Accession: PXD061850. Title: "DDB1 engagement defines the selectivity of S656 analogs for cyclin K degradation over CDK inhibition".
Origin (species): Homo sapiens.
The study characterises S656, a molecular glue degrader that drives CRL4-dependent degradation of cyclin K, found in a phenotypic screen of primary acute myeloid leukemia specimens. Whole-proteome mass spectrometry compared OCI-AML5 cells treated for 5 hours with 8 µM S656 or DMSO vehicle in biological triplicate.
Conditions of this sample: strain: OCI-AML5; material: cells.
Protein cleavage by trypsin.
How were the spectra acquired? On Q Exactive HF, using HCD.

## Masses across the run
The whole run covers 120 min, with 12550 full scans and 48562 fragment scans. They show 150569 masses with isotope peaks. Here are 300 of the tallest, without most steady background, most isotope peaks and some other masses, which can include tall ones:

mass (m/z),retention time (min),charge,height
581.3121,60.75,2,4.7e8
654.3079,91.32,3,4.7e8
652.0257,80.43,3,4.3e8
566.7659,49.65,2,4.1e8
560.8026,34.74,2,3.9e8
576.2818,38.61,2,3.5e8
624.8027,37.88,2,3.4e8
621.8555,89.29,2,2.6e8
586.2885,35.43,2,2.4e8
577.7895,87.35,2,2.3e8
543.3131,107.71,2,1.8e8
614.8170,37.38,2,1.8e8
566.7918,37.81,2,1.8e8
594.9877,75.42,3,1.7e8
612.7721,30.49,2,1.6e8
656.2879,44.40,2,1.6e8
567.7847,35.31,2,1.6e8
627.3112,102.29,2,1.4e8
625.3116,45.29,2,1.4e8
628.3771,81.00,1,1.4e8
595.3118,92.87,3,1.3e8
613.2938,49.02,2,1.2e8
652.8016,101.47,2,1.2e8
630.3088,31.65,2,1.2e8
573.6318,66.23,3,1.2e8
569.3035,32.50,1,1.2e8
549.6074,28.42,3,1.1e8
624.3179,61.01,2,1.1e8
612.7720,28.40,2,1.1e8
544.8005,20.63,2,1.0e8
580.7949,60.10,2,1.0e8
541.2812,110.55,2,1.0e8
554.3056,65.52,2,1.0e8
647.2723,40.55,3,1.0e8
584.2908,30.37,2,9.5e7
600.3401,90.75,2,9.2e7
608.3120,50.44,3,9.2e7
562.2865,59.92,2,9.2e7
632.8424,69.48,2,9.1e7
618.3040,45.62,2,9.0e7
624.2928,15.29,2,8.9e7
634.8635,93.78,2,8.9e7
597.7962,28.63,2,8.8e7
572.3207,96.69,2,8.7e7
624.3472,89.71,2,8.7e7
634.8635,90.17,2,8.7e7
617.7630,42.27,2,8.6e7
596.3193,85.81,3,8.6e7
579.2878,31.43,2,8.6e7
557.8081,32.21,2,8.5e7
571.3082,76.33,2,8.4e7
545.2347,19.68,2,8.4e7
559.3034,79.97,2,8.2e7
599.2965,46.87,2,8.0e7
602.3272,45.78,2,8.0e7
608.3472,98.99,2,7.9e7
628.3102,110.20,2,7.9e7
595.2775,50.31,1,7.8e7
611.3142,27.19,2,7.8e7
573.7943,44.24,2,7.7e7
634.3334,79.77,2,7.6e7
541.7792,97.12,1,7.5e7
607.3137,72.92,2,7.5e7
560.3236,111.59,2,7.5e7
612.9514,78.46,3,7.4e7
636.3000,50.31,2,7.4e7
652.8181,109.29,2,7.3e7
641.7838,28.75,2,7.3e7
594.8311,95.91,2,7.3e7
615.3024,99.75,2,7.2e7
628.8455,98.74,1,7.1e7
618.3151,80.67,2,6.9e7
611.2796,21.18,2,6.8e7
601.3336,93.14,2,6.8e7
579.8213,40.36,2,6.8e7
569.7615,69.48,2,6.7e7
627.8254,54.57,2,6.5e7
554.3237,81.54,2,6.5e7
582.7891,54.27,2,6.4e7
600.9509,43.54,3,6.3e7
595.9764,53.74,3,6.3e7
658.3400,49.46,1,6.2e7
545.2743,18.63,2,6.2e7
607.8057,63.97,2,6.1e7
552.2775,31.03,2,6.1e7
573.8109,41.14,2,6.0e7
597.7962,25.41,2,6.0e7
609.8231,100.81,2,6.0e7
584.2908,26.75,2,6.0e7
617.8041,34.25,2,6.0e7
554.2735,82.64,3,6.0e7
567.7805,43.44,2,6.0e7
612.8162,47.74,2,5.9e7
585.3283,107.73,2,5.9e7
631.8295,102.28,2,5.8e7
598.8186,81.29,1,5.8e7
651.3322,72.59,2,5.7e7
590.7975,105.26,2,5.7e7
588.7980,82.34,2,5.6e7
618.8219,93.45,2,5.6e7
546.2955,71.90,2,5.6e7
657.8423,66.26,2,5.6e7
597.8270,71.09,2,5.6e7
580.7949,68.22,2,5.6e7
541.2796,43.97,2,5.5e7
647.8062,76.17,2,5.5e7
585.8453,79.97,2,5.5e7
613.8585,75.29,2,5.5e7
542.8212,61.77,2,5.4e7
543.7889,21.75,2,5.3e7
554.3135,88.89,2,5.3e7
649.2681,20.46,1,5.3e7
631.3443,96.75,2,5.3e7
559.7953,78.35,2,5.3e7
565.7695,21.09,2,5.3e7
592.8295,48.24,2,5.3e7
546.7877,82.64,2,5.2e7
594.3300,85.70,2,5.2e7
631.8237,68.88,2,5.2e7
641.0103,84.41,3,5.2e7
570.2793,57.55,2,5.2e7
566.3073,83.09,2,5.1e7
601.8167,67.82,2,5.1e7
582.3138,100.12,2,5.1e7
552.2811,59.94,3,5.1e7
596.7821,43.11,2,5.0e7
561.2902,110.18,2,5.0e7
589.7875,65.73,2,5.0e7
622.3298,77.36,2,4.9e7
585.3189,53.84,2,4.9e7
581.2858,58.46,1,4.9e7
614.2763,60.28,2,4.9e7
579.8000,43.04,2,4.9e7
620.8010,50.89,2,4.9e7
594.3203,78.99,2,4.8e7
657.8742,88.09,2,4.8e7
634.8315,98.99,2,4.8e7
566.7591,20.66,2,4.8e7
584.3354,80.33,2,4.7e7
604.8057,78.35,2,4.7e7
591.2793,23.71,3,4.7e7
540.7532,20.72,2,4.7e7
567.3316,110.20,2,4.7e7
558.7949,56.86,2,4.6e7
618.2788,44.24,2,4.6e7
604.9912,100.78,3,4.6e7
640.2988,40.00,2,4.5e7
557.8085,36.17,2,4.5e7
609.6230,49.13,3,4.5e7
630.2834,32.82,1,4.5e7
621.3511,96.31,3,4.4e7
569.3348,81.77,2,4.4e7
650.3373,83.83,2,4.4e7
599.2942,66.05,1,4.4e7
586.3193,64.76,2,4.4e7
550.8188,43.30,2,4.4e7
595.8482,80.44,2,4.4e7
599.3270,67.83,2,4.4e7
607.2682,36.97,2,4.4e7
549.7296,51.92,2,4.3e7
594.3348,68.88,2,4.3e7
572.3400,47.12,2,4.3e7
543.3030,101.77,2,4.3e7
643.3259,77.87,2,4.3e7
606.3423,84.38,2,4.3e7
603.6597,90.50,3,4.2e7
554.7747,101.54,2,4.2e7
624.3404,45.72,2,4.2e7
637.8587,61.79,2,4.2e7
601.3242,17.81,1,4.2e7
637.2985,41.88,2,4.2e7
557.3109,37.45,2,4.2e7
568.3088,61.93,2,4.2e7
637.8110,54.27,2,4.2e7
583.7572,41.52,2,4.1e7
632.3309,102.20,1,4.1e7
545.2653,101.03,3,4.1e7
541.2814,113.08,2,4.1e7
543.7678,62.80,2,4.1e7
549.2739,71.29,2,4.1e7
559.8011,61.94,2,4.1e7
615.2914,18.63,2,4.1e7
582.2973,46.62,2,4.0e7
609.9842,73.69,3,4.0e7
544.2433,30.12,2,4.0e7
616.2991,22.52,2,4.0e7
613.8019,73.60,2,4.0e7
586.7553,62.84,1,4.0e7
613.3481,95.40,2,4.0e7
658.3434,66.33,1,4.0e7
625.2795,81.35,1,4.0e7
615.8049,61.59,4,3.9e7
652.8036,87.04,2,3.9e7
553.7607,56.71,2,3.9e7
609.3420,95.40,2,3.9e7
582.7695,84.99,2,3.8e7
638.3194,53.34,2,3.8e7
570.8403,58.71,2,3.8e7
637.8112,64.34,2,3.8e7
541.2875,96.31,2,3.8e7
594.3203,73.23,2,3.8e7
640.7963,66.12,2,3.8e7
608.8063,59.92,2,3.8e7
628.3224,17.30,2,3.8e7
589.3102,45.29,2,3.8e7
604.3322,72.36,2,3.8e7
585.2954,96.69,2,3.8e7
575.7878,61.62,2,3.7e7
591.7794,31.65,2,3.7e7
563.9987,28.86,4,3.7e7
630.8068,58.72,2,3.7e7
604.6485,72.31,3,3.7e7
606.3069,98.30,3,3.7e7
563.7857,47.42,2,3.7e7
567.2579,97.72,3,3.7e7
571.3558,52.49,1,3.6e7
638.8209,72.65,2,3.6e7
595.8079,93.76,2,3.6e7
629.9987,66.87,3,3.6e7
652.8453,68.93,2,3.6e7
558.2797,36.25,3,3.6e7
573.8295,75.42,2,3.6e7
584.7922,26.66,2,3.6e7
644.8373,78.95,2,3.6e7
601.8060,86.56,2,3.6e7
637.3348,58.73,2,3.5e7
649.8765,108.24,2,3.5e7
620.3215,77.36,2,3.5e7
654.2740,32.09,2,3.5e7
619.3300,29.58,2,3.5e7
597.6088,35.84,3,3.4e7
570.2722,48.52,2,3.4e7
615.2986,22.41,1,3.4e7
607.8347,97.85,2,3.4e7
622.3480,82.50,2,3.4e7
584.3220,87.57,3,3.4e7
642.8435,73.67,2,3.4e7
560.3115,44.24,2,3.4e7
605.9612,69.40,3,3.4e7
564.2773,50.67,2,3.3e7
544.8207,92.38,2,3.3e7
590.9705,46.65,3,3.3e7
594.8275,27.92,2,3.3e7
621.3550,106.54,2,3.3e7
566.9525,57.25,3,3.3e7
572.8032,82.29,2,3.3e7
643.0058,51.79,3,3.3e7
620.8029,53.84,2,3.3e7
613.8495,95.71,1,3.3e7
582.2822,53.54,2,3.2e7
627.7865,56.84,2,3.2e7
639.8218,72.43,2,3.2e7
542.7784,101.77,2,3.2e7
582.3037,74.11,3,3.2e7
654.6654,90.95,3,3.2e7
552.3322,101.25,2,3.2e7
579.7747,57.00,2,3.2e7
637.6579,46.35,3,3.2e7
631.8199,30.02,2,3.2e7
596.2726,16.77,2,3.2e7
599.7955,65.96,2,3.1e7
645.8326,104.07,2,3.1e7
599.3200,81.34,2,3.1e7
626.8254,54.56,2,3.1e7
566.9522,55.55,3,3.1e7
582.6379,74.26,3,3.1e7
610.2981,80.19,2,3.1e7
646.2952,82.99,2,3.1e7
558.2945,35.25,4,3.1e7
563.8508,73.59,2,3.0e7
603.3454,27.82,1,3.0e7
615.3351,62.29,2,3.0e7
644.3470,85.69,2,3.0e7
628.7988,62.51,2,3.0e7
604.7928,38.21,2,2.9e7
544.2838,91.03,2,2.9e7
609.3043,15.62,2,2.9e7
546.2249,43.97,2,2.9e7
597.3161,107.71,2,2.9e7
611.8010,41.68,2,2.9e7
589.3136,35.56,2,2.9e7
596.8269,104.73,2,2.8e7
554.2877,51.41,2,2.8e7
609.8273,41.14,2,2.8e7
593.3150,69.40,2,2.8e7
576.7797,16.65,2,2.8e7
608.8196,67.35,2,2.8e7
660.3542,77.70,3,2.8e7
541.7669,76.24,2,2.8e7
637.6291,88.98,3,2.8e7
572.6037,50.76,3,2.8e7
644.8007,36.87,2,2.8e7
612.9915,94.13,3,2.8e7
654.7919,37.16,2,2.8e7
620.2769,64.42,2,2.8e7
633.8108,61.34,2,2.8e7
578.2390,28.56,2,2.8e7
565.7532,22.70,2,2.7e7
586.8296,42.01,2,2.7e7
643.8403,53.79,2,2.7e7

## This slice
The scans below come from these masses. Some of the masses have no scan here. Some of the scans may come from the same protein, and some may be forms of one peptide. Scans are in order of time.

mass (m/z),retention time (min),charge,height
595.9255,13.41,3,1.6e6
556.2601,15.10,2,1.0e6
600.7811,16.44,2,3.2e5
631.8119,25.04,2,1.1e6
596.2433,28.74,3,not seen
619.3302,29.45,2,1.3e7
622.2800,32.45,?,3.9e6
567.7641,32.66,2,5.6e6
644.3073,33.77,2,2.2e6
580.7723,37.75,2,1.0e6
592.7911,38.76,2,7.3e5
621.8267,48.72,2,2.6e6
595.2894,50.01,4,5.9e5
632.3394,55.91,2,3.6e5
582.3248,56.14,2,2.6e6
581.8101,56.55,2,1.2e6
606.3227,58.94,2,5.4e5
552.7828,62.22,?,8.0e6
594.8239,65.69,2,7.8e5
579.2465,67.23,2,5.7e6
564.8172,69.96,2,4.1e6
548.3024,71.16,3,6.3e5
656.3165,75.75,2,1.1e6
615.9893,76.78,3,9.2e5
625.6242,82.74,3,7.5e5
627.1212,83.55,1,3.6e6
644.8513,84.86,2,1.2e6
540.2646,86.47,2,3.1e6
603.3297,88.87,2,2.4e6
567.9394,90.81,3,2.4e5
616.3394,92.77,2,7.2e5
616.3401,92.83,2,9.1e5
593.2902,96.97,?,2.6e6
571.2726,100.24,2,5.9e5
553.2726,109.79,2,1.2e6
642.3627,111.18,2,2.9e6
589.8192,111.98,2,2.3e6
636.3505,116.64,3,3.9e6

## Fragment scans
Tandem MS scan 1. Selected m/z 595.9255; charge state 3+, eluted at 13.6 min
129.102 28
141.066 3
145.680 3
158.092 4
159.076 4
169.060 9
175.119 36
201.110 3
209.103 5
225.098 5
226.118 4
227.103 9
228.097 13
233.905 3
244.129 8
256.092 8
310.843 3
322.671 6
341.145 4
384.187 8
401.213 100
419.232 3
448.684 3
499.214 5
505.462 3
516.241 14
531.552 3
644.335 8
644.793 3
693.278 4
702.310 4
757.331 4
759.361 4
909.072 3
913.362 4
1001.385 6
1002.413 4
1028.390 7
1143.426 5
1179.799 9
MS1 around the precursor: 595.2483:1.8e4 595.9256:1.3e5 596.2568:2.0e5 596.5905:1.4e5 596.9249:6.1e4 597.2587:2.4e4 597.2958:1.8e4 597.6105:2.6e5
What each peak is: 175.119 (y1); 401.213 (y3); 201.110 (y3++); 516.241 (y4); 644.335 (y5); 322.671 (y5++); 759.361 (y6); 256.092 (b2); 913.362 (b7); 693.278 (b11++); 158.092 (y1-NH3); 384.187 (y3-NH3); 499.214 (y4-NH3); 757.331 (y12-NH3++); 228.097 (a2); 227.103 (int PE); 244.129 (int DK)
Hits:
1) [Delta:H(2)C(2)]-DNQDREENDKDPER (90%)

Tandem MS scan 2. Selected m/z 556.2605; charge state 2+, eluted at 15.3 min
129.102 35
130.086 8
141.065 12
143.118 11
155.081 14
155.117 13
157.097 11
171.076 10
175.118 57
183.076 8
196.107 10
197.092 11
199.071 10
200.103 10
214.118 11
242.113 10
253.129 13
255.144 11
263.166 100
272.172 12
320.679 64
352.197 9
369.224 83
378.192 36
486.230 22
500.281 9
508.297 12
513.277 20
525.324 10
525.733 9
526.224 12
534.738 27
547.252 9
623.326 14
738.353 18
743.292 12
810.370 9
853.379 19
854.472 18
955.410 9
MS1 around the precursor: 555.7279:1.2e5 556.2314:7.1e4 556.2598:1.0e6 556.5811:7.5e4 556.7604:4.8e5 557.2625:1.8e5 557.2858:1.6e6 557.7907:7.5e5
What each peak is: 175.118 (y1); 272.172 (y2); 369.224 (y3); 525.324 (y4); 263.166 (y4++); 320.679 (y5++); 378.192 (y6++); 486.230 (y8++); 141.065 (b1); 242.113 (b2); 743.292 (b6); 255.144 (y2-NH3); 352.197 (y3-NH3); 508.297 (y4-NH3); 623.326 (y5-NH3); 738.353 (y6-NH3); 853.379 (y7-NH3); 214.118 (a2); 547.252 (prec-H2O++)
Hits:
1) [Delta:H(2)C(2)]-NTDDDRPPR (85%)
2) anything else (15%)

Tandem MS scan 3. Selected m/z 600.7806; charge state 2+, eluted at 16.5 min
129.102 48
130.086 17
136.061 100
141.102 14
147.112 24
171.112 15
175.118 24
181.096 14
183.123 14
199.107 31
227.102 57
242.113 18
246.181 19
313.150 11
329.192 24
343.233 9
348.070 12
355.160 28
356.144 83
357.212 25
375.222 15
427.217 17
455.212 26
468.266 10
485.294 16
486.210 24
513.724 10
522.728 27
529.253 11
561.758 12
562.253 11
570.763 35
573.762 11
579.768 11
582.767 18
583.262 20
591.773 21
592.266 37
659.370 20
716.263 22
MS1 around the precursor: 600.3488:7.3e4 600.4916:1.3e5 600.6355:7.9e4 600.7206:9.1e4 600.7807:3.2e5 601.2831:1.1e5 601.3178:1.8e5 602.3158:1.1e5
What each peak is: 175.118 (y1); 329.192 (y3); 485.294 (y4); 183.123 (b1); 486.210 (b4); 716.263 (b6); 513.724 (b9++); 468.266 (y4-NH3); 591.773 (prec-H2O++); 592.266 (prec-NH3++)
Hits:
1) [Delta:H(2)C(2)]-RGMDDDRGPR (45%)
2) anything else (55%)

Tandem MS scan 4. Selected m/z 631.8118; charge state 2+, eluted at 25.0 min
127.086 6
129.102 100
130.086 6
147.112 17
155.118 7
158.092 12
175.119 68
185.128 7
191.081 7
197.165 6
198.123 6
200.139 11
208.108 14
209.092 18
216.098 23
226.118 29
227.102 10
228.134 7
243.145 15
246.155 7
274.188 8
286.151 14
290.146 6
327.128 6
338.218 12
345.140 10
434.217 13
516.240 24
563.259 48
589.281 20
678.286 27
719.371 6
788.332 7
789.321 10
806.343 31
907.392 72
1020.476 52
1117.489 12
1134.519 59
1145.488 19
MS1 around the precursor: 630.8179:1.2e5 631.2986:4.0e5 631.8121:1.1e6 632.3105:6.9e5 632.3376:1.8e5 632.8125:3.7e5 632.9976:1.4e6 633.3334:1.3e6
What each peak is: 175.119 (y1); 434.217 (y3); 563.259 (y4); 678.286 (y5); 806.343 (y6); 907.392 (y7); 1020.476 (y8); 1134.519 (y9); 243.145 (b2); 158.092 (y1-NH3); 286.151 (y2-NH3); 788.332 (y6-H2O); 789.321 (y6-NH3); 1117.489 (y9-NH3); 226.118 (b2-NH3); 338.218 (b3-H2O); 200.139 (int NL-CO); 228.134 (int NL); 327.128 (int TQD-H2O); 345.140 (int TQD)
Hits:
1) KNLTQDEMQR (99%)

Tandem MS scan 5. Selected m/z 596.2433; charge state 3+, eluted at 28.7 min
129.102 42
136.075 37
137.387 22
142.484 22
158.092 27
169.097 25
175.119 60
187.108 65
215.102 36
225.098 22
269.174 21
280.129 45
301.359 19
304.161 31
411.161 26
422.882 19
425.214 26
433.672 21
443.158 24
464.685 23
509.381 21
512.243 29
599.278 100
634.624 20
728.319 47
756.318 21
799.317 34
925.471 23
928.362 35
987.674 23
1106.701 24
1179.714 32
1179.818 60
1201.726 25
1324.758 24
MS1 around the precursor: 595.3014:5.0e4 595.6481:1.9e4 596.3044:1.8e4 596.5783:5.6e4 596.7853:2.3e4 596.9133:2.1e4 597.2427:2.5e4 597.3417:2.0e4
What each peak is: 175.119 (y1); 425.214 (y3); 512.243 (y4); 599.278 (y5); 728.319 (y6); 215.102 (b2); 799.317 (b8); 928.362 (b9); 464.685 (b9++); 158.092 (y1-NH3); 187.108 (a2); 225.098 (int SH); 411.161 (int HGTD); 136.075 (imm(Y))
Hits:
1) [Delta:H(2)C(2)]-STSSHGTDEMESSSYR (80%)
2) anything else (20%)

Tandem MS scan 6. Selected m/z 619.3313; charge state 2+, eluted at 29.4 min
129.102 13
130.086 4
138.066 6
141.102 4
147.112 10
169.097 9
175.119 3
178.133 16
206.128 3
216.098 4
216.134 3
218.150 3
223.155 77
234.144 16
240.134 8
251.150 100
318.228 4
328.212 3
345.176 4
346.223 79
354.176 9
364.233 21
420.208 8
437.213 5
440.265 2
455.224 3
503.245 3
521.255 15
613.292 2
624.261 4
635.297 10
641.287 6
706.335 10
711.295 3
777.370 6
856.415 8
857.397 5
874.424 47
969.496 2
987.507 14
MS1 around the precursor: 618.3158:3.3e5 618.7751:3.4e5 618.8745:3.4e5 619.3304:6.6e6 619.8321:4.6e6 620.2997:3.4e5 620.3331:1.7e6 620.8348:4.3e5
What each peak is: 147.112 (y1); 234.144 (y2); 420.208 (y4); 521.255 (y5); 635.297 (y6); 706.335 (y7); 777.370 (y8); 874.424 (y9); 987.507 (y10); 251.150 (b2); 364.233 (b3); 129.102 (y1-H2O); 130.086 (y1-NH3); 216.134 (y2-H2O); 345.176 (y3-H2O); 503.245 (y5-H2O); 856.415 (y9-H2O); 857.397 (y9-NH3); 969.496 (y10-H2O); 346.223 (b3-H2O); 223.155 (a2); 141.102 (int PA-CO); 169.097 (int PA); 216.098 (int NT); 240.134 (int PAA); 354.176 (int PAAN); 455.224 (int PAANT)
Hits:
1) HLIPAANTGESK (99%)

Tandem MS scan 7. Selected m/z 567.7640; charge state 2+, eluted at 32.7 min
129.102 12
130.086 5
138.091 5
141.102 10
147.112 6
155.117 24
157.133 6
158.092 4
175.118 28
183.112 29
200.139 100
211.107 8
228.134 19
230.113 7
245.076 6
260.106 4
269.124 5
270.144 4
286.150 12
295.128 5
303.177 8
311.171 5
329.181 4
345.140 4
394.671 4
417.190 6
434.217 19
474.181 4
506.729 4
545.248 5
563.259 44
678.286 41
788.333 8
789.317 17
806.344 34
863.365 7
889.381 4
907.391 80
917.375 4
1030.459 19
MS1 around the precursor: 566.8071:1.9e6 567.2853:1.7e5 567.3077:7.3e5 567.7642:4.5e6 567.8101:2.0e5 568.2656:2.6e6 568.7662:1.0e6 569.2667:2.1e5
Compared with scan 4, this peptide measures about 128.10 Da lighter. Shared peaks include that scan's y1, y3, y4, y5, y6 and y7.
What each peak is: 175.118 (y1); 303.177 (y2); 434.217 (y3); 563.259 (y4); 678.286 (y5); 806.344 (y6); 907.391 (y7); 228.134 (b2); 329.181 (b3); 158.092 (y1-NH3); 286.150 (y2-NH3); 417.190 (y3-NH3); 545.248 (y4-H2O); 788.333 (y6-H2O); 789.317 (y6-NH3); 394.671 (y6-H2O++); 889.381 (y7-H2O); 211.107 (b2-NH3); 311.171 (b3-H2O); 200.139 (a2); 230.113 (int TQ); 245.076 (int DE); 260.106 (int MQ); 345.140 (int TQD); 474.181 (int TQDE)
Hits:
1) NLTQDEMQR (99%)

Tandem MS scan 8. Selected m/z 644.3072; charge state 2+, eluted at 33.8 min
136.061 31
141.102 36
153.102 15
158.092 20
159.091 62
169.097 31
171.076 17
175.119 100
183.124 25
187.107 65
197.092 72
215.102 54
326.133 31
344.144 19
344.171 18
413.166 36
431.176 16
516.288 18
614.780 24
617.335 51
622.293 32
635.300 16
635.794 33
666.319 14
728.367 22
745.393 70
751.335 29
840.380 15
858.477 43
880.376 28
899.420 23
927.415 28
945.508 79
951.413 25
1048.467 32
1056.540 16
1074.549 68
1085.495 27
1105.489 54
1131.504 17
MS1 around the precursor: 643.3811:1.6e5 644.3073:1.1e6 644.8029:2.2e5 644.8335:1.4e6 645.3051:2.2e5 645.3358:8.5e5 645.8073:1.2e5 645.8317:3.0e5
What each peak is: 175.119 (y1); 622.293 (y5); 751.335 (y6); 880.376 (y7); 951.413 (y8); 1048.467 (y9); 1105.489 (y10); 183.124 (b1); 666.319 (b6); 840.380 (b8); 927.415 (b9); 158.092 (y1-NH3); 344.171 (y2-NH3); 899.420 (a9); 635.300 (prec-H2O++); 635.794 (prec-NH3++); 159.091 (imm(W))
Hits:
1) [Delta:H(2)C(2)]-RGPAEESSSWR (90%)

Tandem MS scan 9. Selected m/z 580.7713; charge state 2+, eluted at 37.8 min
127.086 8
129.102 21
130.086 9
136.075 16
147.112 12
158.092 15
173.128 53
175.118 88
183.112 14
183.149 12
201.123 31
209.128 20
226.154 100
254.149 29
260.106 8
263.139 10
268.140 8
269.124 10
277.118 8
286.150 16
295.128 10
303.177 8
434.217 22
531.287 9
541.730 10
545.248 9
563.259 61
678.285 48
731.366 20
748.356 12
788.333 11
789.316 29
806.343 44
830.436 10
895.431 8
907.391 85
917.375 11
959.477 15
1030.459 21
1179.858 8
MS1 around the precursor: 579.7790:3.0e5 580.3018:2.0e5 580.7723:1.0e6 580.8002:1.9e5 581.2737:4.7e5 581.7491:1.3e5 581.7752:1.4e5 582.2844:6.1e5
Against scan 7, the neutral mass is about 26.01 Da heavier. Recurring here: scan 7's y1, y2, y3, y4, y5, y6 and y7. Moved by the same mass: that scan's b2 to 254.149.
What each peak is: 175.118 (y1); 303.177 (y2); 434.217 (y3); 563.259 (y4); 678.285 (y5); 806.343 (y6); 907.391 (y7); 254.149 (b2); 158.092 (y1-NH3); 286.150 (y2-NH3); 545.248 (y4-H2O); 788.333 (y6-H2O); 789.316 (y6-NH3); 226.154 (a2); 260.106 (int MQ)
Hits:
1) [Delta:H(2)C(2)]-NLTQDEMQR (90%)

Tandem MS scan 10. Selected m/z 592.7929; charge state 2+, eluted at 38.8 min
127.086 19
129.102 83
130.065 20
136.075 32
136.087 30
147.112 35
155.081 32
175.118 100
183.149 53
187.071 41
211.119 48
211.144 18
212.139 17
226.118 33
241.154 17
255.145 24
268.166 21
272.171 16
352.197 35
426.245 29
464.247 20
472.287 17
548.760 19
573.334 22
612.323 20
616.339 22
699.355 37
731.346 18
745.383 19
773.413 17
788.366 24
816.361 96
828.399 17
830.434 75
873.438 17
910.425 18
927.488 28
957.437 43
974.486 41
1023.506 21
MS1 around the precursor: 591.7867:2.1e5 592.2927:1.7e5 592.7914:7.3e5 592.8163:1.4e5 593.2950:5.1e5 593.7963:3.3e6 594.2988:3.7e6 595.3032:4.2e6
What each peak is: 175.118 (y1); 272.171 (y2); 426.245 (y4); 612.323 (y5); 699.355 (y6); 828.399 (y7); 957.437 (y8); 816.361 (b7); 255.145 (y2-NH3); 352.197 (y3-NH3); 548.760 (y9-NH3++); 211.119 (b2-NH3); 788.366 (a7)
Hits:
1) AREESWGPPR (99%)

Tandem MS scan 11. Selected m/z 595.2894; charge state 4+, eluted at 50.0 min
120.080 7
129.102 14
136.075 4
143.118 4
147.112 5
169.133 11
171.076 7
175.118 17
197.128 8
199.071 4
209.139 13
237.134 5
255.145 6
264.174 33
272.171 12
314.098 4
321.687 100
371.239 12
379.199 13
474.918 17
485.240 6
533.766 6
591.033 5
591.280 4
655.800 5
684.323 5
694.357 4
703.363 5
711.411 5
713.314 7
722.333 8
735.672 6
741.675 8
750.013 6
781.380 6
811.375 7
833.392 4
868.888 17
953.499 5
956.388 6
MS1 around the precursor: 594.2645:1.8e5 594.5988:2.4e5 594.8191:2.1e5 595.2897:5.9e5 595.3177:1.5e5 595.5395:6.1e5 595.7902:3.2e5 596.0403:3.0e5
What each peak is: 175.118 (y1); 272.171 (y2); 371.239 (y3); 264.174 (y4++); 321.687 (y5++); 379.199 (y6++); 485.240 (y8++); 474.918 (y12+++); 197.128 (b2); 956.388 (b8); 811.375 (b14++); 868.888 (b15++); 255.145 (y2-NH3); 703.363 (y12-NH3++); 169.133 (a2); 591.033 (prec-NH3++++); 591.280 (prec-NH3++++ M+1)
Hits:
1) [Delta:H(2)C(2)]-LGDDEDREPSLRPDDDRVPR (35%)
2) anything else (65%)

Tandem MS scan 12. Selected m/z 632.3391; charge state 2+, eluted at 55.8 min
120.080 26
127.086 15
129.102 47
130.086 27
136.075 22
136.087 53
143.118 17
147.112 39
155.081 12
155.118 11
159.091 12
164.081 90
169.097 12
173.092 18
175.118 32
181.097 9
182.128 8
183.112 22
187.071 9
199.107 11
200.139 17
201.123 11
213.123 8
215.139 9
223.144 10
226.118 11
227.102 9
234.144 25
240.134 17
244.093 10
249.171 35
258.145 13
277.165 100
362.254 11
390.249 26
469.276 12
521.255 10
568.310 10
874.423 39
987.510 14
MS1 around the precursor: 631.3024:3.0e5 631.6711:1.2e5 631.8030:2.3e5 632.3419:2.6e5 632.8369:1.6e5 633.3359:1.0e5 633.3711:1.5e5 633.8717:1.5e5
Compared with scan 6, this peptide measures about 26.02 Da heavier. Shared peaks include that scan's y1, y2, y5, y9 and y10. Shifted by that mass: scan 6's b2 to 277.165, b3 to 390.249.
What each peak is: 147.112 (y1); 234.144 (y2); 521.255 (y5); 874.423 (y9); 987.510 (y10); 164.081 (b1); 277.165 (b2); 390.249 (b3); 129.102 (y1-H2O); 130.086 (y1-NH3); 136.087 (a1); 249.171 (a2); 362.254 (a3); 169.097 (int PA); 187.071 (int GE); 240.134 (int PAA)
Hits:
1) [Delta:H(2)C(2)]-HLIPAANTGESK (90%)

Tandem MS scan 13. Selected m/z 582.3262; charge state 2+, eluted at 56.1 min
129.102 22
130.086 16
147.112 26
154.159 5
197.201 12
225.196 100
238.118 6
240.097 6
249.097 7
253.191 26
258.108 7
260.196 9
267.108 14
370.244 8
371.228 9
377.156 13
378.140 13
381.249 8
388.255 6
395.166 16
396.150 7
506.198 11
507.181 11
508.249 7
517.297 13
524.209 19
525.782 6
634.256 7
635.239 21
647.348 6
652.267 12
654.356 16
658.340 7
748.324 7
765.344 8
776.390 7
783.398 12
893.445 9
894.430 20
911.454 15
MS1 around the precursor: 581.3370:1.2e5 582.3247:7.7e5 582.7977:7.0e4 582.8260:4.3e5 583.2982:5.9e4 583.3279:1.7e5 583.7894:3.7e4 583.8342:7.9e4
What each peak is: 147.112 (y1); 260.196 (y2); 388.255 (y3); 517.297 (y4); 654.356 (y5); 783.398 (y6); 911.454 (y7); 253.191 (b2); 381.249 (b3); 647.348 (b5); 776.390 (b6); 129.102 (y1-H2O); 130.086 (y1-NH3); 370.244 (y3-H2O); 371.228 (y3-NH3); 893.445 (y7-H2O); 894.430 (y7-NH3); 225.196 (a2); 240.097 (int QE-H2O); 249.097 (int EH-H2O); 258.108 (int QE); 267.108 (int EH); 377.156 (int QEH-H2O); 378.140 (int EHE-H2O); 395.166 (int QEH); 396.150 (int EHE); 508.249 (int LQEH); 524.209 (int QEHE)
Hits:
1) [Delta:H(2)C(2)]-ILQEHEQIK (65%)
2) anything else (35%)

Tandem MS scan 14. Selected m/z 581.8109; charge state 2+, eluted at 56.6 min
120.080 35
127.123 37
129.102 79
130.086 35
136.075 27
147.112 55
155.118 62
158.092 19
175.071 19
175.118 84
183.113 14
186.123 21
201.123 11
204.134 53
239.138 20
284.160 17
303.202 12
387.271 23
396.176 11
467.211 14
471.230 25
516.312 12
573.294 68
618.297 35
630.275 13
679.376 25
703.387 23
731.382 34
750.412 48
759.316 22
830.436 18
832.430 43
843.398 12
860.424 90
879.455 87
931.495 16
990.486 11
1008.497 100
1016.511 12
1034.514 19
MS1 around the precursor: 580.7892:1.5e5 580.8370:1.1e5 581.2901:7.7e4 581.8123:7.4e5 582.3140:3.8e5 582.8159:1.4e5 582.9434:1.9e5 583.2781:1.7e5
What each peak is: 147.112 (y1); 204.134 (y2); 303.202 (y3); 471.230 (b4); 618.297 (b5); 731.382 (b6); 860.424 (b7); 1016.511 (b9); 129.102 (y1-H2O); 130.086 (y1-NH3); 186.123 (y2-H2O); 843.398 (b7-NH3); 703.387 (a6); 832.430 (a7); 573.294 (prec-NH3++); 120.080 (imm(F))
Hits:
1) RANEFLEVGK (90%)

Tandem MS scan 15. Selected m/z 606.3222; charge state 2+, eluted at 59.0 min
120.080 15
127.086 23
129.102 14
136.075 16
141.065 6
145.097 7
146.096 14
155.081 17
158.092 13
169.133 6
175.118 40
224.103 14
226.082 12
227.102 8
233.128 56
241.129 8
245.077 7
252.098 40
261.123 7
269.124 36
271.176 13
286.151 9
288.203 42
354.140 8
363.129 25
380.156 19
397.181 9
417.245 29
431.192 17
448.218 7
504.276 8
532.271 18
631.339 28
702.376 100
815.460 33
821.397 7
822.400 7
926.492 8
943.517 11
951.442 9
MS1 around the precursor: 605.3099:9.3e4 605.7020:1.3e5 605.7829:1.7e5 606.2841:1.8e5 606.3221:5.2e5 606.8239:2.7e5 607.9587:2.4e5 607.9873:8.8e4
What each peak is: 175.118 (y1); 288.203 (y2); 417.245 (y3); 532.271 (y4); 631.339 (y5); 702.376 (y6); 815.460 (y7); 943.517 (y8); 155.081 (b1); 269.124 (b2); 397.181 (b3); 158.092 (y1-NH3); 271.176 (y2-NH3); 926.492 (y8-NH3); 252.098 (b2-NH3); 380.156 (b3-NH3); 127.086 (a1); 241.129 (a2); 245.077 (int DE)
Hits:
1) [Delta:H(2)C(2)]-QNQIAVDEIR (90%)

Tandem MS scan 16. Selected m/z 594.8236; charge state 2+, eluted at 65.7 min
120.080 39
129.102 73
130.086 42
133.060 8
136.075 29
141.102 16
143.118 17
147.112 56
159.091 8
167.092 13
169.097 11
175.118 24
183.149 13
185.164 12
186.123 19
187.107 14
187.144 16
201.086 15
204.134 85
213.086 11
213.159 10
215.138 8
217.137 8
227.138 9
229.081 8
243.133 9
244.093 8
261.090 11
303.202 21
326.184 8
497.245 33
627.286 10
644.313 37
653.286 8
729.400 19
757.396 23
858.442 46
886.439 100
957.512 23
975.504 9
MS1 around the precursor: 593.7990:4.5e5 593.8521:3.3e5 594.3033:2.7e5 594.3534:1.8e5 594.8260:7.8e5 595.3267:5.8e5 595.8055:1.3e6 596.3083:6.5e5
Against scan 14, the neutral mass is about 26.03 Da heavier. Shared peaks include scan 14's y1, y2 and y3. Shifted by that mass: scan 14's b4 to 497.245, b5 to 644.313, b6 to 757.396, b7 to 886.439.
What each peak is: 147.112 (y1); 204.134 (y2); 303.202 (y3); 497.245 (b4); 644.313 (b5); 757.396 (b6); 886.439 (b7); 129.102 (y1-H2O); 130.086 (y1-NH3); 186.123 (y2-H2O); 187.107 (y2-NH3); 627.286 (b5-NH3); 729.400 (a6); 858.442 (a7); 215.138 (int LE-CO); 243.133 (int LE); 244.093 (int NE); 120.080 (imm(F))
Hits:
1) [Delta:H(2)C(2)]-RANEFLEVGK (80%)
2) anything else (20%)

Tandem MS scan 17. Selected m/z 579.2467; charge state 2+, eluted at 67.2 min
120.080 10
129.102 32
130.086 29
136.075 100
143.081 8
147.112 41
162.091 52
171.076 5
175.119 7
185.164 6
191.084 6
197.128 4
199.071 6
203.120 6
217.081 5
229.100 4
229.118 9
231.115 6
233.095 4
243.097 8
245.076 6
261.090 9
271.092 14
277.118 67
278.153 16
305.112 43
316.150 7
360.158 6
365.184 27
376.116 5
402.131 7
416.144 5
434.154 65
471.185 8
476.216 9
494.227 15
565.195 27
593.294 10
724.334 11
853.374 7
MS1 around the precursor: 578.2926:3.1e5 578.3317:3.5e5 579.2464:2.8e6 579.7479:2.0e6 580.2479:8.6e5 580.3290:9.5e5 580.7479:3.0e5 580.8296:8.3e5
What each peak is: 147.112 (y1); 278.153 (y2); 365.184 (y3); 494.227 (y4); 593.294 (y5); 724.334 (y6); 853.374 (y7); 305.112 (b2); 434.154 (b3); 565.195 (b4); 129.102 (y1-H2O); 130.086 (y1-NH3); 476.216 (y4-H2O); 416.144 (b3-H2O); 162.091 (a1); 277.118 (a2); 199.071 (int ES-H2O); 203.120 (int MV-CO); 217.081 (int ES); 229.118 (int VE); 231.115 (int MV); 233.095 (int EM-CO); 245.076 (int DE); 261.090 (int EM); 316.150 (int VES); 360.158 (int EMV); 376.116 (int DEM); 136.075 (imm(Y))
Hits:
1) [Delta:H(2)C(2)]-YDEMVESMK (90%)

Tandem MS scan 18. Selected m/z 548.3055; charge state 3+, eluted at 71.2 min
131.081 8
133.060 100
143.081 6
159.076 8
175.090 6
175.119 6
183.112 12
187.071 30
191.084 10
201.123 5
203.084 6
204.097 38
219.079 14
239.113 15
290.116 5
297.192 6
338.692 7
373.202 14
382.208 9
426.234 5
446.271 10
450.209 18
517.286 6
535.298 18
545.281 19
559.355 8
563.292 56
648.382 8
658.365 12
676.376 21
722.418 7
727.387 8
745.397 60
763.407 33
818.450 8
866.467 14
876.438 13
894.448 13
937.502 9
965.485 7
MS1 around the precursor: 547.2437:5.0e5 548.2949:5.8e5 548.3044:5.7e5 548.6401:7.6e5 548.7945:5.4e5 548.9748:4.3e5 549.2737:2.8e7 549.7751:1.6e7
What each peak is: 175.119 (y1); 545.281 (y4); 658.365 (y5); 450.209 (y7-NH3++)
Hits:
1) RQKILSEELQQNR as its M+1 isotope (20%)
2) [Delta:H(2)C(2)]-QATINIGTIGHVAHGK (10%)
3) anything else (70%)
More than one peptide fits the precursor and some of the fragments.

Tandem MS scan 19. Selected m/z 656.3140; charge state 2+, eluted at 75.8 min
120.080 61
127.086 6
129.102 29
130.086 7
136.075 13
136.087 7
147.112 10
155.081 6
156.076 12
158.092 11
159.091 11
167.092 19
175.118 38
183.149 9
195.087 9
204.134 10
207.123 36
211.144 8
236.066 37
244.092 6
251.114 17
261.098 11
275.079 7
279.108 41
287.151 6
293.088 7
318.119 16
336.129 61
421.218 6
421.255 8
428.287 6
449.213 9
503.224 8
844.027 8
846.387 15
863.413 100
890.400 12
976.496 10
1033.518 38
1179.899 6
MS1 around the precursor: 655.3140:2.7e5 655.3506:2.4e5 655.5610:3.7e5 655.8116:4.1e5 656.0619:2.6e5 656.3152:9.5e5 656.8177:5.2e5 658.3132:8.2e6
What each peak is: 175.118 (y1); 863.413 (y7); 976.496 (y8); 1033.518 (y9); 279.108 (b2); 336.129 (b3); 449.213 (b4); 158.092 (y1-NH3); 846.387 (y7-NH3); 261.098 (b2-H2O); 318.119 (b3-H2O); 251.114 (a2); 421.218 (a4); 127.086 (int PG-CO); 155.081 (int PG); 167.092 (int HG-CO); 183.149 (int LP-CO); 195.087 (int HG); 211.144 (int LP); 503.224 (int PGYNA); 136.075 (imm(Y)); 159.091 (imm(W))
Hits:
1) [Delta:H(2)C(2)]-DHGLPGYNAWR (30%)
2) anything else (70%)

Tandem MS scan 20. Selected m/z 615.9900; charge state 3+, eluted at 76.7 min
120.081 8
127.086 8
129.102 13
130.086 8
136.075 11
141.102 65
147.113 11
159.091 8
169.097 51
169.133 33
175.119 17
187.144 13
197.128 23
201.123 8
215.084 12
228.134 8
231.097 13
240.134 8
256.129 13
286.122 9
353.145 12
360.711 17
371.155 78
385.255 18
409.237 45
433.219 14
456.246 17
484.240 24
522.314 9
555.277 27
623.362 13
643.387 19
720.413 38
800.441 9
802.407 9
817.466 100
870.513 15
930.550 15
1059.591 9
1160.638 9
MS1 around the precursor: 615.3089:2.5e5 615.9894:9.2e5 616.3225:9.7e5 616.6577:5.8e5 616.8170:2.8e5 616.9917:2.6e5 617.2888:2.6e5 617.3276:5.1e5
What each peak is: 175.119 (y1); 385.255 (y3); 522.314 (y4); 623.362 (y5); 720.413 (y6); 360.711 (y6++); 817.466 (y7); 409.237 (y7++); 930.550 (y8); 1059.591 (y9); 1160.638 (y10); 169.097 (b2); 256.129 (b3); 371.155 (b4); 484.240 (b5); 555.277 (b6); 800.441 (y7-NH3); 353.145 (b4-H2O); 141.102 (a2); 228.134 (a3); 456.246 (a5); 231.097 (int TE); 433.219 (int PPTH)
Hits:
1) [Delta:H(2)C(2)]-AASDIAMTELPPTHPIR (90%)

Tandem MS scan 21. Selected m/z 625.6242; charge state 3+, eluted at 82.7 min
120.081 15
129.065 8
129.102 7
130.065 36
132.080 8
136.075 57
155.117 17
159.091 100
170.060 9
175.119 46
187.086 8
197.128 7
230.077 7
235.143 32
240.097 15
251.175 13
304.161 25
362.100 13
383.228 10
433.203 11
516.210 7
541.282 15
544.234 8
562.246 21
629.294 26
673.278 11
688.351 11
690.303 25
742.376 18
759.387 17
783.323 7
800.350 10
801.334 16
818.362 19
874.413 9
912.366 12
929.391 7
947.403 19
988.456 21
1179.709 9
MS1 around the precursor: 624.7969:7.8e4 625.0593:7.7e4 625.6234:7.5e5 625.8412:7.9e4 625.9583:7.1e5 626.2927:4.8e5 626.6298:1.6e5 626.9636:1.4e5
What each peak is: 175.119 (y1); 304.161 (y2); 433.203 (y3); 562.246 (y4); 690.303 (y5); 818.362 (y6); 947.403 (y7); 383.228 (b3); 629.294 (b5); 742.376 (b6); 544.234 (y4-H2O); 673.278 (y5-NH3); 800.350 (y6-H2O); 801.334 (y6-NH3); 929.391 (y7-H2O); 251.175 (b2-NH3); 362.100 (int DMD); 159.091 (imm(W))
Hits:
1) [Delta:H(2)C(2)]-IKDMDLWEQQEEER (90%)

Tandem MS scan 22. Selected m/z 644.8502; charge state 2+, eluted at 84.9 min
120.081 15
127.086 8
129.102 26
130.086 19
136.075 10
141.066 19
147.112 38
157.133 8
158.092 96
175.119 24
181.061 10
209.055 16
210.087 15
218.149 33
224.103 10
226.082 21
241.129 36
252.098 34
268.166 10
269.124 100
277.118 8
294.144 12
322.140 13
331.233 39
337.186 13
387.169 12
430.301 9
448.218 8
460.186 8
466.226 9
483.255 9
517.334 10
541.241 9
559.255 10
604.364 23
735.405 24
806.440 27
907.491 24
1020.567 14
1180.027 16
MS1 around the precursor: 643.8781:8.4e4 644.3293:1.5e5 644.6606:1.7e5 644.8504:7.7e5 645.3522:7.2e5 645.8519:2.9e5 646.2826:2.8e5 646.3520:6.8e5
What each peak is: 147.112 (y1); 218.149 (y2); 331.233 (y3); 430.301 (y4); 517.334 (y5); 604.364 (y6); 735.405 (y7); 806.440 (y8); 907.491 (y9); 1020.567 (y10); 141.066 (b1); 269.124 (b2); 483.255 (b4); 129.102 (y1-H2O); 130.086 (y1-NH3); 252.098 (b2-NH3); 466.226 (b4-NH3); 241.129 (a2)
Hits:
1) [Delta:H(2)C(2)]-NQLTAMSSVLAK (85%)
2) anything else (15%)

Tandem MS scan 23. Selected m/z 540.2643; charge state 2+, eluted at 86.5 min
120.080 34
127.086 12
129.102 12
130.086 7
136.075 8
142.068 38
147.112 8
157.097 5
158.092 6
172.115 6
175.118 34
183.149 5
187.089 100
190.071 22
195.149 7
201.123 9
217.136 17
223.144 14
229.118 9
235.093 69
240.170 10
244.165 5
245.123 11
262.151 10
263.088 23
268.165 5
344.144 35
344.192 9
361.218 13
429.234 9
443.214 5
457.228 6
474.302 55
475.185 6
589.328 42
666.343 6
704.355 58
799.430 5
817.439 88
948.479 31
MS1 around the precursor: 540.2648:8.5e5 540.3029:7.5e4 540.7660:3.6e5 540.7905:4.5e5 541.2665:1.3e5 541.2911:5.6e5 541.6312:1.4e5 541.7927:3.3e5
What each peak is: 175.118 (y1); 262.151 (y2); 361.218 (y3); 474.302 (y4); 589.328 (y5); 704.355 (y6); 817.439 (y7); 948.479 (y8); 263.088 (b2); 158.092 (y1-NH3); 245.123 (y2-NH3); 344.192 (y3-NH3); 799.430 (y7-H2O); 235.093 (a2); 201.123 (int LD-CO); 229.118 (int LD); 344.144 (int LDD); 443.214 (int DDIV); 457.228 (int LDDI); 475.185 (int MLDD)
Hits:
1) MMLDDIVSR (99%)

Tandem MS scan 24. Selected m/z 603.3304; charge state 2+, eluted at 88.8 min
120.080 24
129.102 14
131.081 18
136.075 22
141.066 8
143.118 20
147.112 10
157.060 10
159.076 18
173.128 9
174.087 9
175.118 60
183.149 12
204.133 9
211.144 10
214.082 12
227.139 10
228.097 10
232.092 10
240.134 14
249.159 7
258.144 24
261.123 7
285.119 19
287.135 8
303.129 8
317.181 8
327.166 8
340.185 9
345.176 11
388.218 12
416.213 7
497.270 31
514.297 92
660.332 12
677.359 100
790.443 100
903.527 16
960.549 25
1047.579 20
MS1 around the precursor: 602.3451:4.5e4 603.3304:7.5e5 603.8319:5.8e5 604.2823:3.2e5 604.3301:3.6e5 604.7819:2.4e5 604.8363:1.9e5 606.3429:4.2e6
What each peak is: 175.118 (y1); 514.297 (y4); 677.359 (y5); 790.443 (y6); 903.527 (y7); 960.549 (y8); 1047.579 (y9); 159.076 (b2); 303.129 (b4); 416.213 (b5); 287.135 (y2-NH3); 497.270 (y4-NH3); 660.332 (y5-NH3); 141.066 (b2-H2O); 228.097 (b3-H2O); 285.119 (b4-H2O); 131.081 (a2); 388.218 (a5); 183.149 (int PL-CO); 211.144 (int PL); 214.082 (int SSG-H2O); 232.092 (int SSG); 240.134 (int SGL-H2O); 258.144 (int SGL); 261.123 (int YP); 340.185 (int PLE); 345.176 (int SSGL); 136.075 (imm(Y))
Hits:
1) ASSGLLYPLER (99%)

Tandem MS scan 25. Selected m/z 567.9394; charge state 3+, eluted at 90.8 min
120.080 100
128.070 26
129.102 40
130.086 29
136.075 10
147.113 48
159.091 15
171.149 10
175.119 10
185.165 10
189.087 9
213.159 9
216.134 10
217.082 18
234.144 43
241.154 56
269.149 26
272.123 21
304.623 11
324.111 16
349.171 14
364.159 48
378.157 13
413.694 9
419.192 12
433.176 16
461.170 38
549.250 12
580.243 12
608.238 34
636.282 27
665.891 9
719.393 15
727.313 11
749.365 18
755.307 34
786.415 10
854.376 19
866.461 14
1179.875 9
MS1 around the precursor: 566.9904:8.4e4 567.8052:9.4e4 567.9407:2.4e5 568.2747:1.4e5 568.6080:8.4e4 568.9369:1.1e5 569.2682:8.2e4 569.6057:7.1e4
What each peak is: 147.113 (y1); 234.144 (y2); 349.171 (y3); 549.250 (y5); 636.282 (y6); 749.365 (y7); 324.111 (b2); 461.170 (b3); 608.238 (b4); 304.623 (b4++); 755.307 (b5); 378.157 (b5++); 854.376 (b6); 129.102 (y1-H2O); 130.086 (y1-NH3); 216.134 (y2-H2O); 433.176 (a3); 580.243 (a4); 727.313 (a5); 185.165 (int VL-CO); 189.087 (int SE-CO); 213.159 (int VL); 217.082 (int SE); 120.080 (imm(F))
Hits:
1) [Delta:H(2)C(2)]-C[Carbamidomethyl]HHFFVVLSEADSK (90%)

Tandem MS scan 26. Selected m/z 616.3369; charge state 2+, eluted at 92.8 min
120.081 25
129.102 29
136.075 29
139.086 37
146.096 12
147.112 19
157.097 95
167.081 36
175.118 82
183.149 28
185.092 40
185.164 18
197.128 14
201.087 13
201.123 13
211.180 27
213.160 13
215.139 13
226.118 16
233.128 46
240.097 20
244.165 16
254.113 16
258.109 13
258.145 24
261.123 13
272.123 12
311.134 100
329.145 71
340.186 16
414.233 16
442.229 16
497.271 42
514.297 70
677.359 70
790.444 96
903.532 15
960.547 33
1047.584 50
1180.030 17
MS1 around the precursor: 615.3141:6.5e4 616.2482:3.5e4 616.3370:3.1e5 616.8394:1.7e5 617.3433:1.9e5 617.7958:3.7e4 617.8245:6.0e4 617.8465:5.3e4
Against scan 24, the neutral mass is about 26.01 Da heavier. Recurring here: scan 24's y1, y4, y5, y6, y7, y8 and y9. Moved by the same mass: scan 24's b2 to 185.092, b4 to 329.145, b5 to 442.229.
What each peak is: 175.118 (y1); 514.297 (y4); 677.359 (y5); 790.444 (y6); 903.532 (y7); 960.547 (y8); 1047.584 (y9); 185.092 (b2); 272.123 (b3); 329.145 (b4); 442.229 (b5); 497.271 (y4-NH3); 167.081 (b2-H2O); 254.113 (b3-H2O); 311.134 (b4-H2O); 157.097 (a2); 414.233 (a5); 233.128 (int YP-CO); 258.145 (int SGL); 261.123 (int YP); 340.186 (int PLE); 136.075 (imm(Y))
Hits:
1) [Delta:H(2)C(2)]-ASSGLLYPLER (90%)

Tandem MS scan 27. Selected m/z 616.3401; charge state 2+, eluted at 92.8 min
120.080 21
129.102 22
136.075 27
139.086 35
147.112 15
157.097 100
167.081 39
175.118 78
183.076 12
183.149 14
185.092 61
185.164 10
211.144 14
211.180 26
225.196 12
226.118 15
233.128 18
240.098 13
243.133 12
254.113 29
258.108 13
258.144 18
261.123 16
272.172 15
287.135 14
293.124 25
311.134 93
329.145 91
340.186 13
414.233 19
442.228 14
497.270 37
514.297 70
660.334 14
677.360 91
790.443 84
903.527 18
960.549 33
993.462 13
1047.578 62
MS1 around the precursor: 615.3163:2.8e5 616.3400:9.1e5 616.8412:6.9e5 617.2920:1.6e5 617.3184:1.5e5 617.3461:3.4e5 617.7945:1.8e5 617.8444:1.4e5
Same precursor as scan 26 and at about the same time. The peaks in common include that scan's b5, y1, y4, y5, y6, y7, y8 and y9.
What each peak is: 175.118 (y1); 514.297 (y4); 677.360 (y5); 790.443 (y6); 903.527 (y7); 960.549 (y8); 1047.578 (y9); 185.092 (b2); 329.145 (b4); 442.228 (b5); 287.135 (y2-NH3); 497.270 (y4-NH3); 660.334 (y5-NH3); 167.081 (b2-H2O); 254.113 (b3-H2O); 311.134 (b4-H2O); 157.097 (a2); 414.233 (a5); 183.149 (int PL-CO); 211.144 (int PL); 233.128 (int YP-CO); 243.133 (int LE); 258.144 (int SGL); 261.123 (int YP); 340.186 (int PLE); 136.075 (imm(Y))
Hits:
1) [Delta:H(2)C(2)]-ASSGLLYPLER (90%)

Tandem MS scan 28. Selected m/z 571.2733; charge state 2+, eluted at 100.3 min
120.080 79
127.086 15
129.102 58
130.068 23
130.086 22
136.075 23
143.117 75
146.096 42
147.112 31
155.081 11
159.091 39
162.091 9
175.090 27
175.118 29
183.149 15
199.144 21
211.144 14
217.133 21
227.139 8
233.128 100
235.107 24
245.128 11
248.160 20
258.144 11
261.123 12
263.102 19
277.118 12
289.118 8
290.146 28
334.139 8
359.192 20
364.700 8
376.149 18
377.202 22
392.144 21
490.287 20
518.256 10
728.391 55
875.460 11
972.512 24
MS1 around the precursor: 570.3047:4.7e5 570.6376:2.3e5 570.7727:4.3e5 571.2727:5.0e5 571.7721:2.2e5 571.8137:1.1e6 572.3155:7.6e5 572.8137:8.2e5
What each peak is: 147.112 (y1); 248.160 (y2); 377.202 (y3); 490.287 (y4); 261.123 (b2); 376.149 (b3); 129.102 (y1-H2O); 130.086 (y1-NH3); 359.192 (y3-H2O); 233.128 (a2); 392.144 (int DFE); 120.080 (imm(F))
Hits:
1) [Delta:H(2)C(2)]-SFDFEIETK (85%)
2) anything else (15%)

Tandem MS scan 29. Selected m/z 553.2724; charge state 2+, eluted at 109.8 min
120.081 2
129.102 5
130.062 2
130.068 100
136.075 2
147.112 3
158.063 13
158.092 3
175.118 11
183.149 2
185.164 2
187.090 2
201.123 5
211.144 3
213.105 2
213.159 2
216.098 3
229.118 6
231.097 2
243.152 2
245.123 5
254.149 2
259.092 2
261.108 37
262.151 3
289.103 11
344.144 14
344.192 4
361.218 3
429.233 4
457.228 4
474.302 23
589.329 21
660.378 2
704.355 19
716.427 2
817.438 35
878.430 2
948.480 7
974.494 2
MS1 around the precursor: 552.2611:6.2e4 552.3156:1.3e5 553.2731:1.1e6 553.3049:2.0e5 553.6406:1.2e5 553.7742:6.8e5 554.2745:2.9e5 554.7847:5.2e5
Relative to scan 23, the neutral mass is about 26.02 Da heavier. Recurring here: that scan's y1, y2, y3, y4, y5, y6, y7 and y8. Shifted by that mass: that scan's b2 to 289.103.
What each peak is: 175.118 (y1); 262.151 (y2); 361.218 (y3); 474.302 (y4); 589.329 (y5); 704.355 (y6); 817.438 (y7); 948.480 (y8); 158.063 (b1); 289.103 (b2); 158.092 (y1-NH3); 245.123 (y2-NH3); 344.192 (y3-NH3); 130.068 (a1); 261.108 (a2); 185.164 (int IV-CO); 201.123 (int LD-CO); 213.159 (int IV); 229.118 (int LD); 344.144 (int LDD); 457.228 (int LDDI)
Hits:
1) [Delta:H(2)C(2)]-MMLDDIVSR (90%)

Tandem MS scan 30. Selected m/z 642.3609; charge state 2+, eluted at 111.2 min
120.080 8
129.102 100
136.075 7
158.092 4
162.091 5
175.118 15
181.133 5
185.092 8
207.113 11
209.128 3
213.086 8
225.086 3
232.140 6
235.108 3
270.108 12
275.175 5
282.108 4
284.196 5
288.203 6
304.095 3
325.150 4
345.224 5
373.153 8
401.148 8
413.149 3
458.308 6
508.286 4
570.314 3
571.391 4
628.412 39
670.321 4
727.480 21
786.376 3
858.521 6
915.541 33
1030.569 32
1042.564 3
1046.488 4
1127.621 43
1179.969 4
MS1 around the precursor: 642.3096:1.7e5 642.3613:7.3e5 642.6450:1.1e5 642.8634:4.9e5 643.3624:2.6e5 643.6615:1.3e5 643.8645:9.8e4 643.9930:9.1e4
What each peak is: 175.118 (y1); 232.140 (y2); 345.224 (y3); 458.308 (y4); 571.391 (y5); 628.412 (y6); 727.480 (y7); 858.521 (y8); 915.541 (y9); 1030.569 (y10); 1127.621 (y11); 158.092 (y1-NH3); 129.102 (a1); 185.092 (int PD-CO); 213.086 (int PD); 270.108 (int PDG); 284.196 (int GLI); 304.095 (int DGM); 401.148 (int PDGM)
Hits:
1) [Carbamidomethyl]-VPDGMVGLIIGR (90%)

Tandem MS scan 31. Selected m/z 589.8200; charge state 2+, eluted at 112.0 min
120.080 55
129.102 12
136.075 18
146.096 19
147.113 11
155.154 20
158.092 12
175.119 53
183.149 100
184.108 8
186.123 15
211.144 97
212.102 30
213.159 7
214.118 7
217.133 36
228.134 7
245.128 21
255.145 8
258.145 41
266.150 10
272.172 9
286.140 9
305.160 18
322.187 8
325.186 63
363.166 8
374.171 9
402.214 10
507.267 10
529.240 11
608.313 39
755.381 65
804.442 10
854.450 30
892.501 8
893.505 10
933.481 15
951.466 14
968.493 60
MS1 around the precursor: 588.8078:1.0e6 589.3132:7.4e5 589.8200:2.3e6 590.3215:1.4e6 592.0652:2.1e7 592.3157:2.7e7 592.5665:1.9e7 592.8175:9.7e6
What each peak is: 175.119 (y1); 322.187 (y2); 507.267 (y4); 608.313 (y5); 755.381 (y6); 854.450 (y7); 968.493 (y8); 211.144 (b2); 325.186 (b3); 158.092 (y1-NH3); 305.160 (y2-NH3); 951.466 (y8-NH3); 183.149 (a2); 186.123 (int NV-CO); 214.118 (int NV); 363.166 (int FTN); 120.080 (imm(F))
Hits:
1) [Delta:H(2)C(2)]-IANVFTNAFR (85%)
2) anything else (15%)

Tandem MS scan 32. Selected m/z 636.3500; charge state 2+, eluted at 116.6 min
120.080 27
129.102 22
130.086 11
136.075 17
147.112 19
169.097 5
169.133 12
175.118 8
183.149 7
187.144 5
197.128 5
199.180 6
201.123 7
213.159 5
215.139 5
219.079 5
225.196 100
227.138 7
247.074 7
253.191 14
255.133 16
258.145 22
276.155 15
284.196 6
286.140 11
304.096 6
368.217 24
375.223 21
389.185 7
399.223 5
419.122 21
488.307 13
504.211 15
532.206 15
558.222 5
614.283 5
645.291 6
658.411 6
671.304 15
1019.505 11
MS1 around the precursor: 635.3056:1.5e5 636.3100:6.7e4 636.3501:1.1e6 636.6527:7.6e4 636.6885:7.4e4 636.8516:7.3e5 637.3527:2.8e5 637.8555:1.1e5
What each peak is: 147.112 (y1); 276.155 (y2); 375.223 (y3); 488.307 (y4); 658.411 (y6); 1019.505 (y9); 253.191 (b2); 368.217 (b3); 614.283 (b5); 671.304 (b6); 129.102 (y1-H2O); 130.086 (y1-NH3); 258.145 (y2-H2O); 225.196 (a2); 213.159 (int IV); 219.079 (int DM-CO); 247.074 (int DM); 284.196 (int GII); 286.140 (int DGI); 304.096 (int MDG); 399.223 (int DGII); 419.122 (int DMDG)
Hits:
1) [Delta:H(2)C(2)]-LLDMDGIIVEK (90%)

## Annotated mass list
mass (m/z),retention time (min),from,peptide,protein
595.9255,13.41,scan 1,[Delta:H(2)C(2)]-DNQDREENDKDPER,EIF3A
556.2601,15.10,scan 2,[Delta:H(2)C(2)]-NTDDDRPPR,EIF3A
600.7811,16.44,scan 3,[Delta:H(2)C(2)]-RGMDDDRGPR (only a guess),"EIF3A, if the peptide is right"
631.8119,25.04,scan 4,KNLTQDEMQR,EIF3A
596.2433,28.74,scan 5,[Delta:H(2)C(2)]-STSSHGTDEMESSSYR (uncertain),"PHF6, if the peptide is right"
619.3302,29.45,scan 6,HLIPAANTGESK,YWHAE
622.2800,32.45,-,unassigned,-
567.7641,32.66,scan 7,NLTQDEMQR,EIF3A
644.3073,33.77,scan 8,[Delta:H(2)C(2)]-RGPAEESSSWR,EIF3A
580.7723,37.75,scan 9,[Delta:H(2)C(2)]-NLTQDEMQR,EIF3A
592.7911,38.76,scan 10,AREESWGPPR,EIF3A
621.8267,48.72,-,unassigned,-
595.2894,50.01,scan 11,[Delta:H(2)C(2)]-LGDDEDREPSLRPDDDRVPR (only a guess),"EIF3A, if the peptide is right"
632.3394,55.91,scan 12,[Delta:H(2)C(2)]-HLIPAANTGESK,YWHAE
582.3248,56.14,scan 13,[Delta:H(2)C(2)]-ILQEHEQIK (uncertain),"EIF3A, if the peptide is right"
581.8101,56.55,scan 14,RANEFLEVGK,EIF3A
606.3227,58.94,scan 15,[Delta:H(2)C(2)]-QNQIAVDEIR,MPO
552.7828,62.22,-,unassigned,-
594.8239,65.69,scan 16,[Delta:H(2)C(2)]-RANEFLEVGK (uncertain),"EIF3A, if the peptide is right"
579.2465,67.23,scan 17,[Delta:H(2)C(2)]-YDEMVESMK,YWHAE
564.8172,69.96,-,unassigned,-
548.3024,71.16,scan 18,RQKILSEELQQNR as its M+1 isotope (only a guess),-
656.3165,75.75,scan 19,[Delta:H(2)C(2)]-DHGLPGYNAWR (only a guess),"MPO (or a close relative), if the peptide is right"
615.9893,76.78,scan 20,[Delta:H(2)C(2)]-AASDIAMTELPPTHPIR,YWHAE
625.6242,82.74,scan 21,[Delta:H(2)C(2)]-IKDMDLWEQQEEER,EIF3A
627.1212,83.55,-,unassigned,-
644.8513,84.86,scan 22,[Delta:H(2)C(2)]-NQLTAMSSVLAK,EIF3A
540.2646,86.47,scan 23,MMLDDIVSR,KHSRP
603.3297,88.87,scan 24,ASSGLLYPLER,SSRP1
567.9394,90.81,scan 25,[Delta:H(2)C(2)]-C[Carbamidomethyl]HHFFVVLSEADSK,CLPX
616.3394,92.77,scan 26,[Delta:H(2)C(2)]-ASSGLLYPLER,SSRP1
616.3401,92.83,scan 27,[Delta:H(2)C(2)]-ASSGLLYPLER,SSRP1
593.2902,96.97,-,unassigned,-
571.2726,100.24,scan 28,[Delta:H(2)C(2)]-SFDFEIETK,SSRP1
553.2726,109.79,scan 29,[Delta:H(2)C(2)]-MMLDDIVSR,KHSRP
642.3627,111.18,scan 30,[Carbamidomethyl]-VPDGMVGLIIGR,KHSRP
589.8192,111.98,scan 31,[Delta:H(2)C(2)]-IANVFTNAFR,MPO
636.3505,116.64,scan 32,[Delta:H(2)C(2)]-LLDMDGIIVEK,EIF3A

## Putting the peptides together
- Scans 1, 2, 4, 7, 8, 9, 10, 14, 21, 22 and 32: 10 peptides of Eukaryotic translation initiation factor 3 subunit A (EIF3A, Q14152). These scans cover residues 14-23, 308-317, 341-351, 521-532, 719-732, 991-999, 1184-1193, 1212-1225 and 1250-1260 of its 1382 residues. Scans 3, 11, 13 and 16 may belong here too.
- Scans 6, 12, 17 and 20: 3 peptides of 14-3-3 protein epsilon (YWHAE, P62258). These scans cover residues 20-28, 107-118 and 154-170 of its 255 residues.
- Scans 15 and 31: 2 peptides of Myeloperoxidase (MPO, P05164). These scans cover residues 490-499 and 560-569 of its 745 residues. Scan 19 may belong here too.
- Scans 23, 29 and 30: 2 peptides of Far upstream element-binding protein 2 (KHSRP, Q92945). These scans cover residues 151-162 and 206-214 of its 711 residues.
- Scans 24, 26, 27 and 28: 2 peptides of FACT complex subunit SSRP1 (SSRP1, Q08945). These scans cover residues 347-357 and 388-396 of its 709 residues.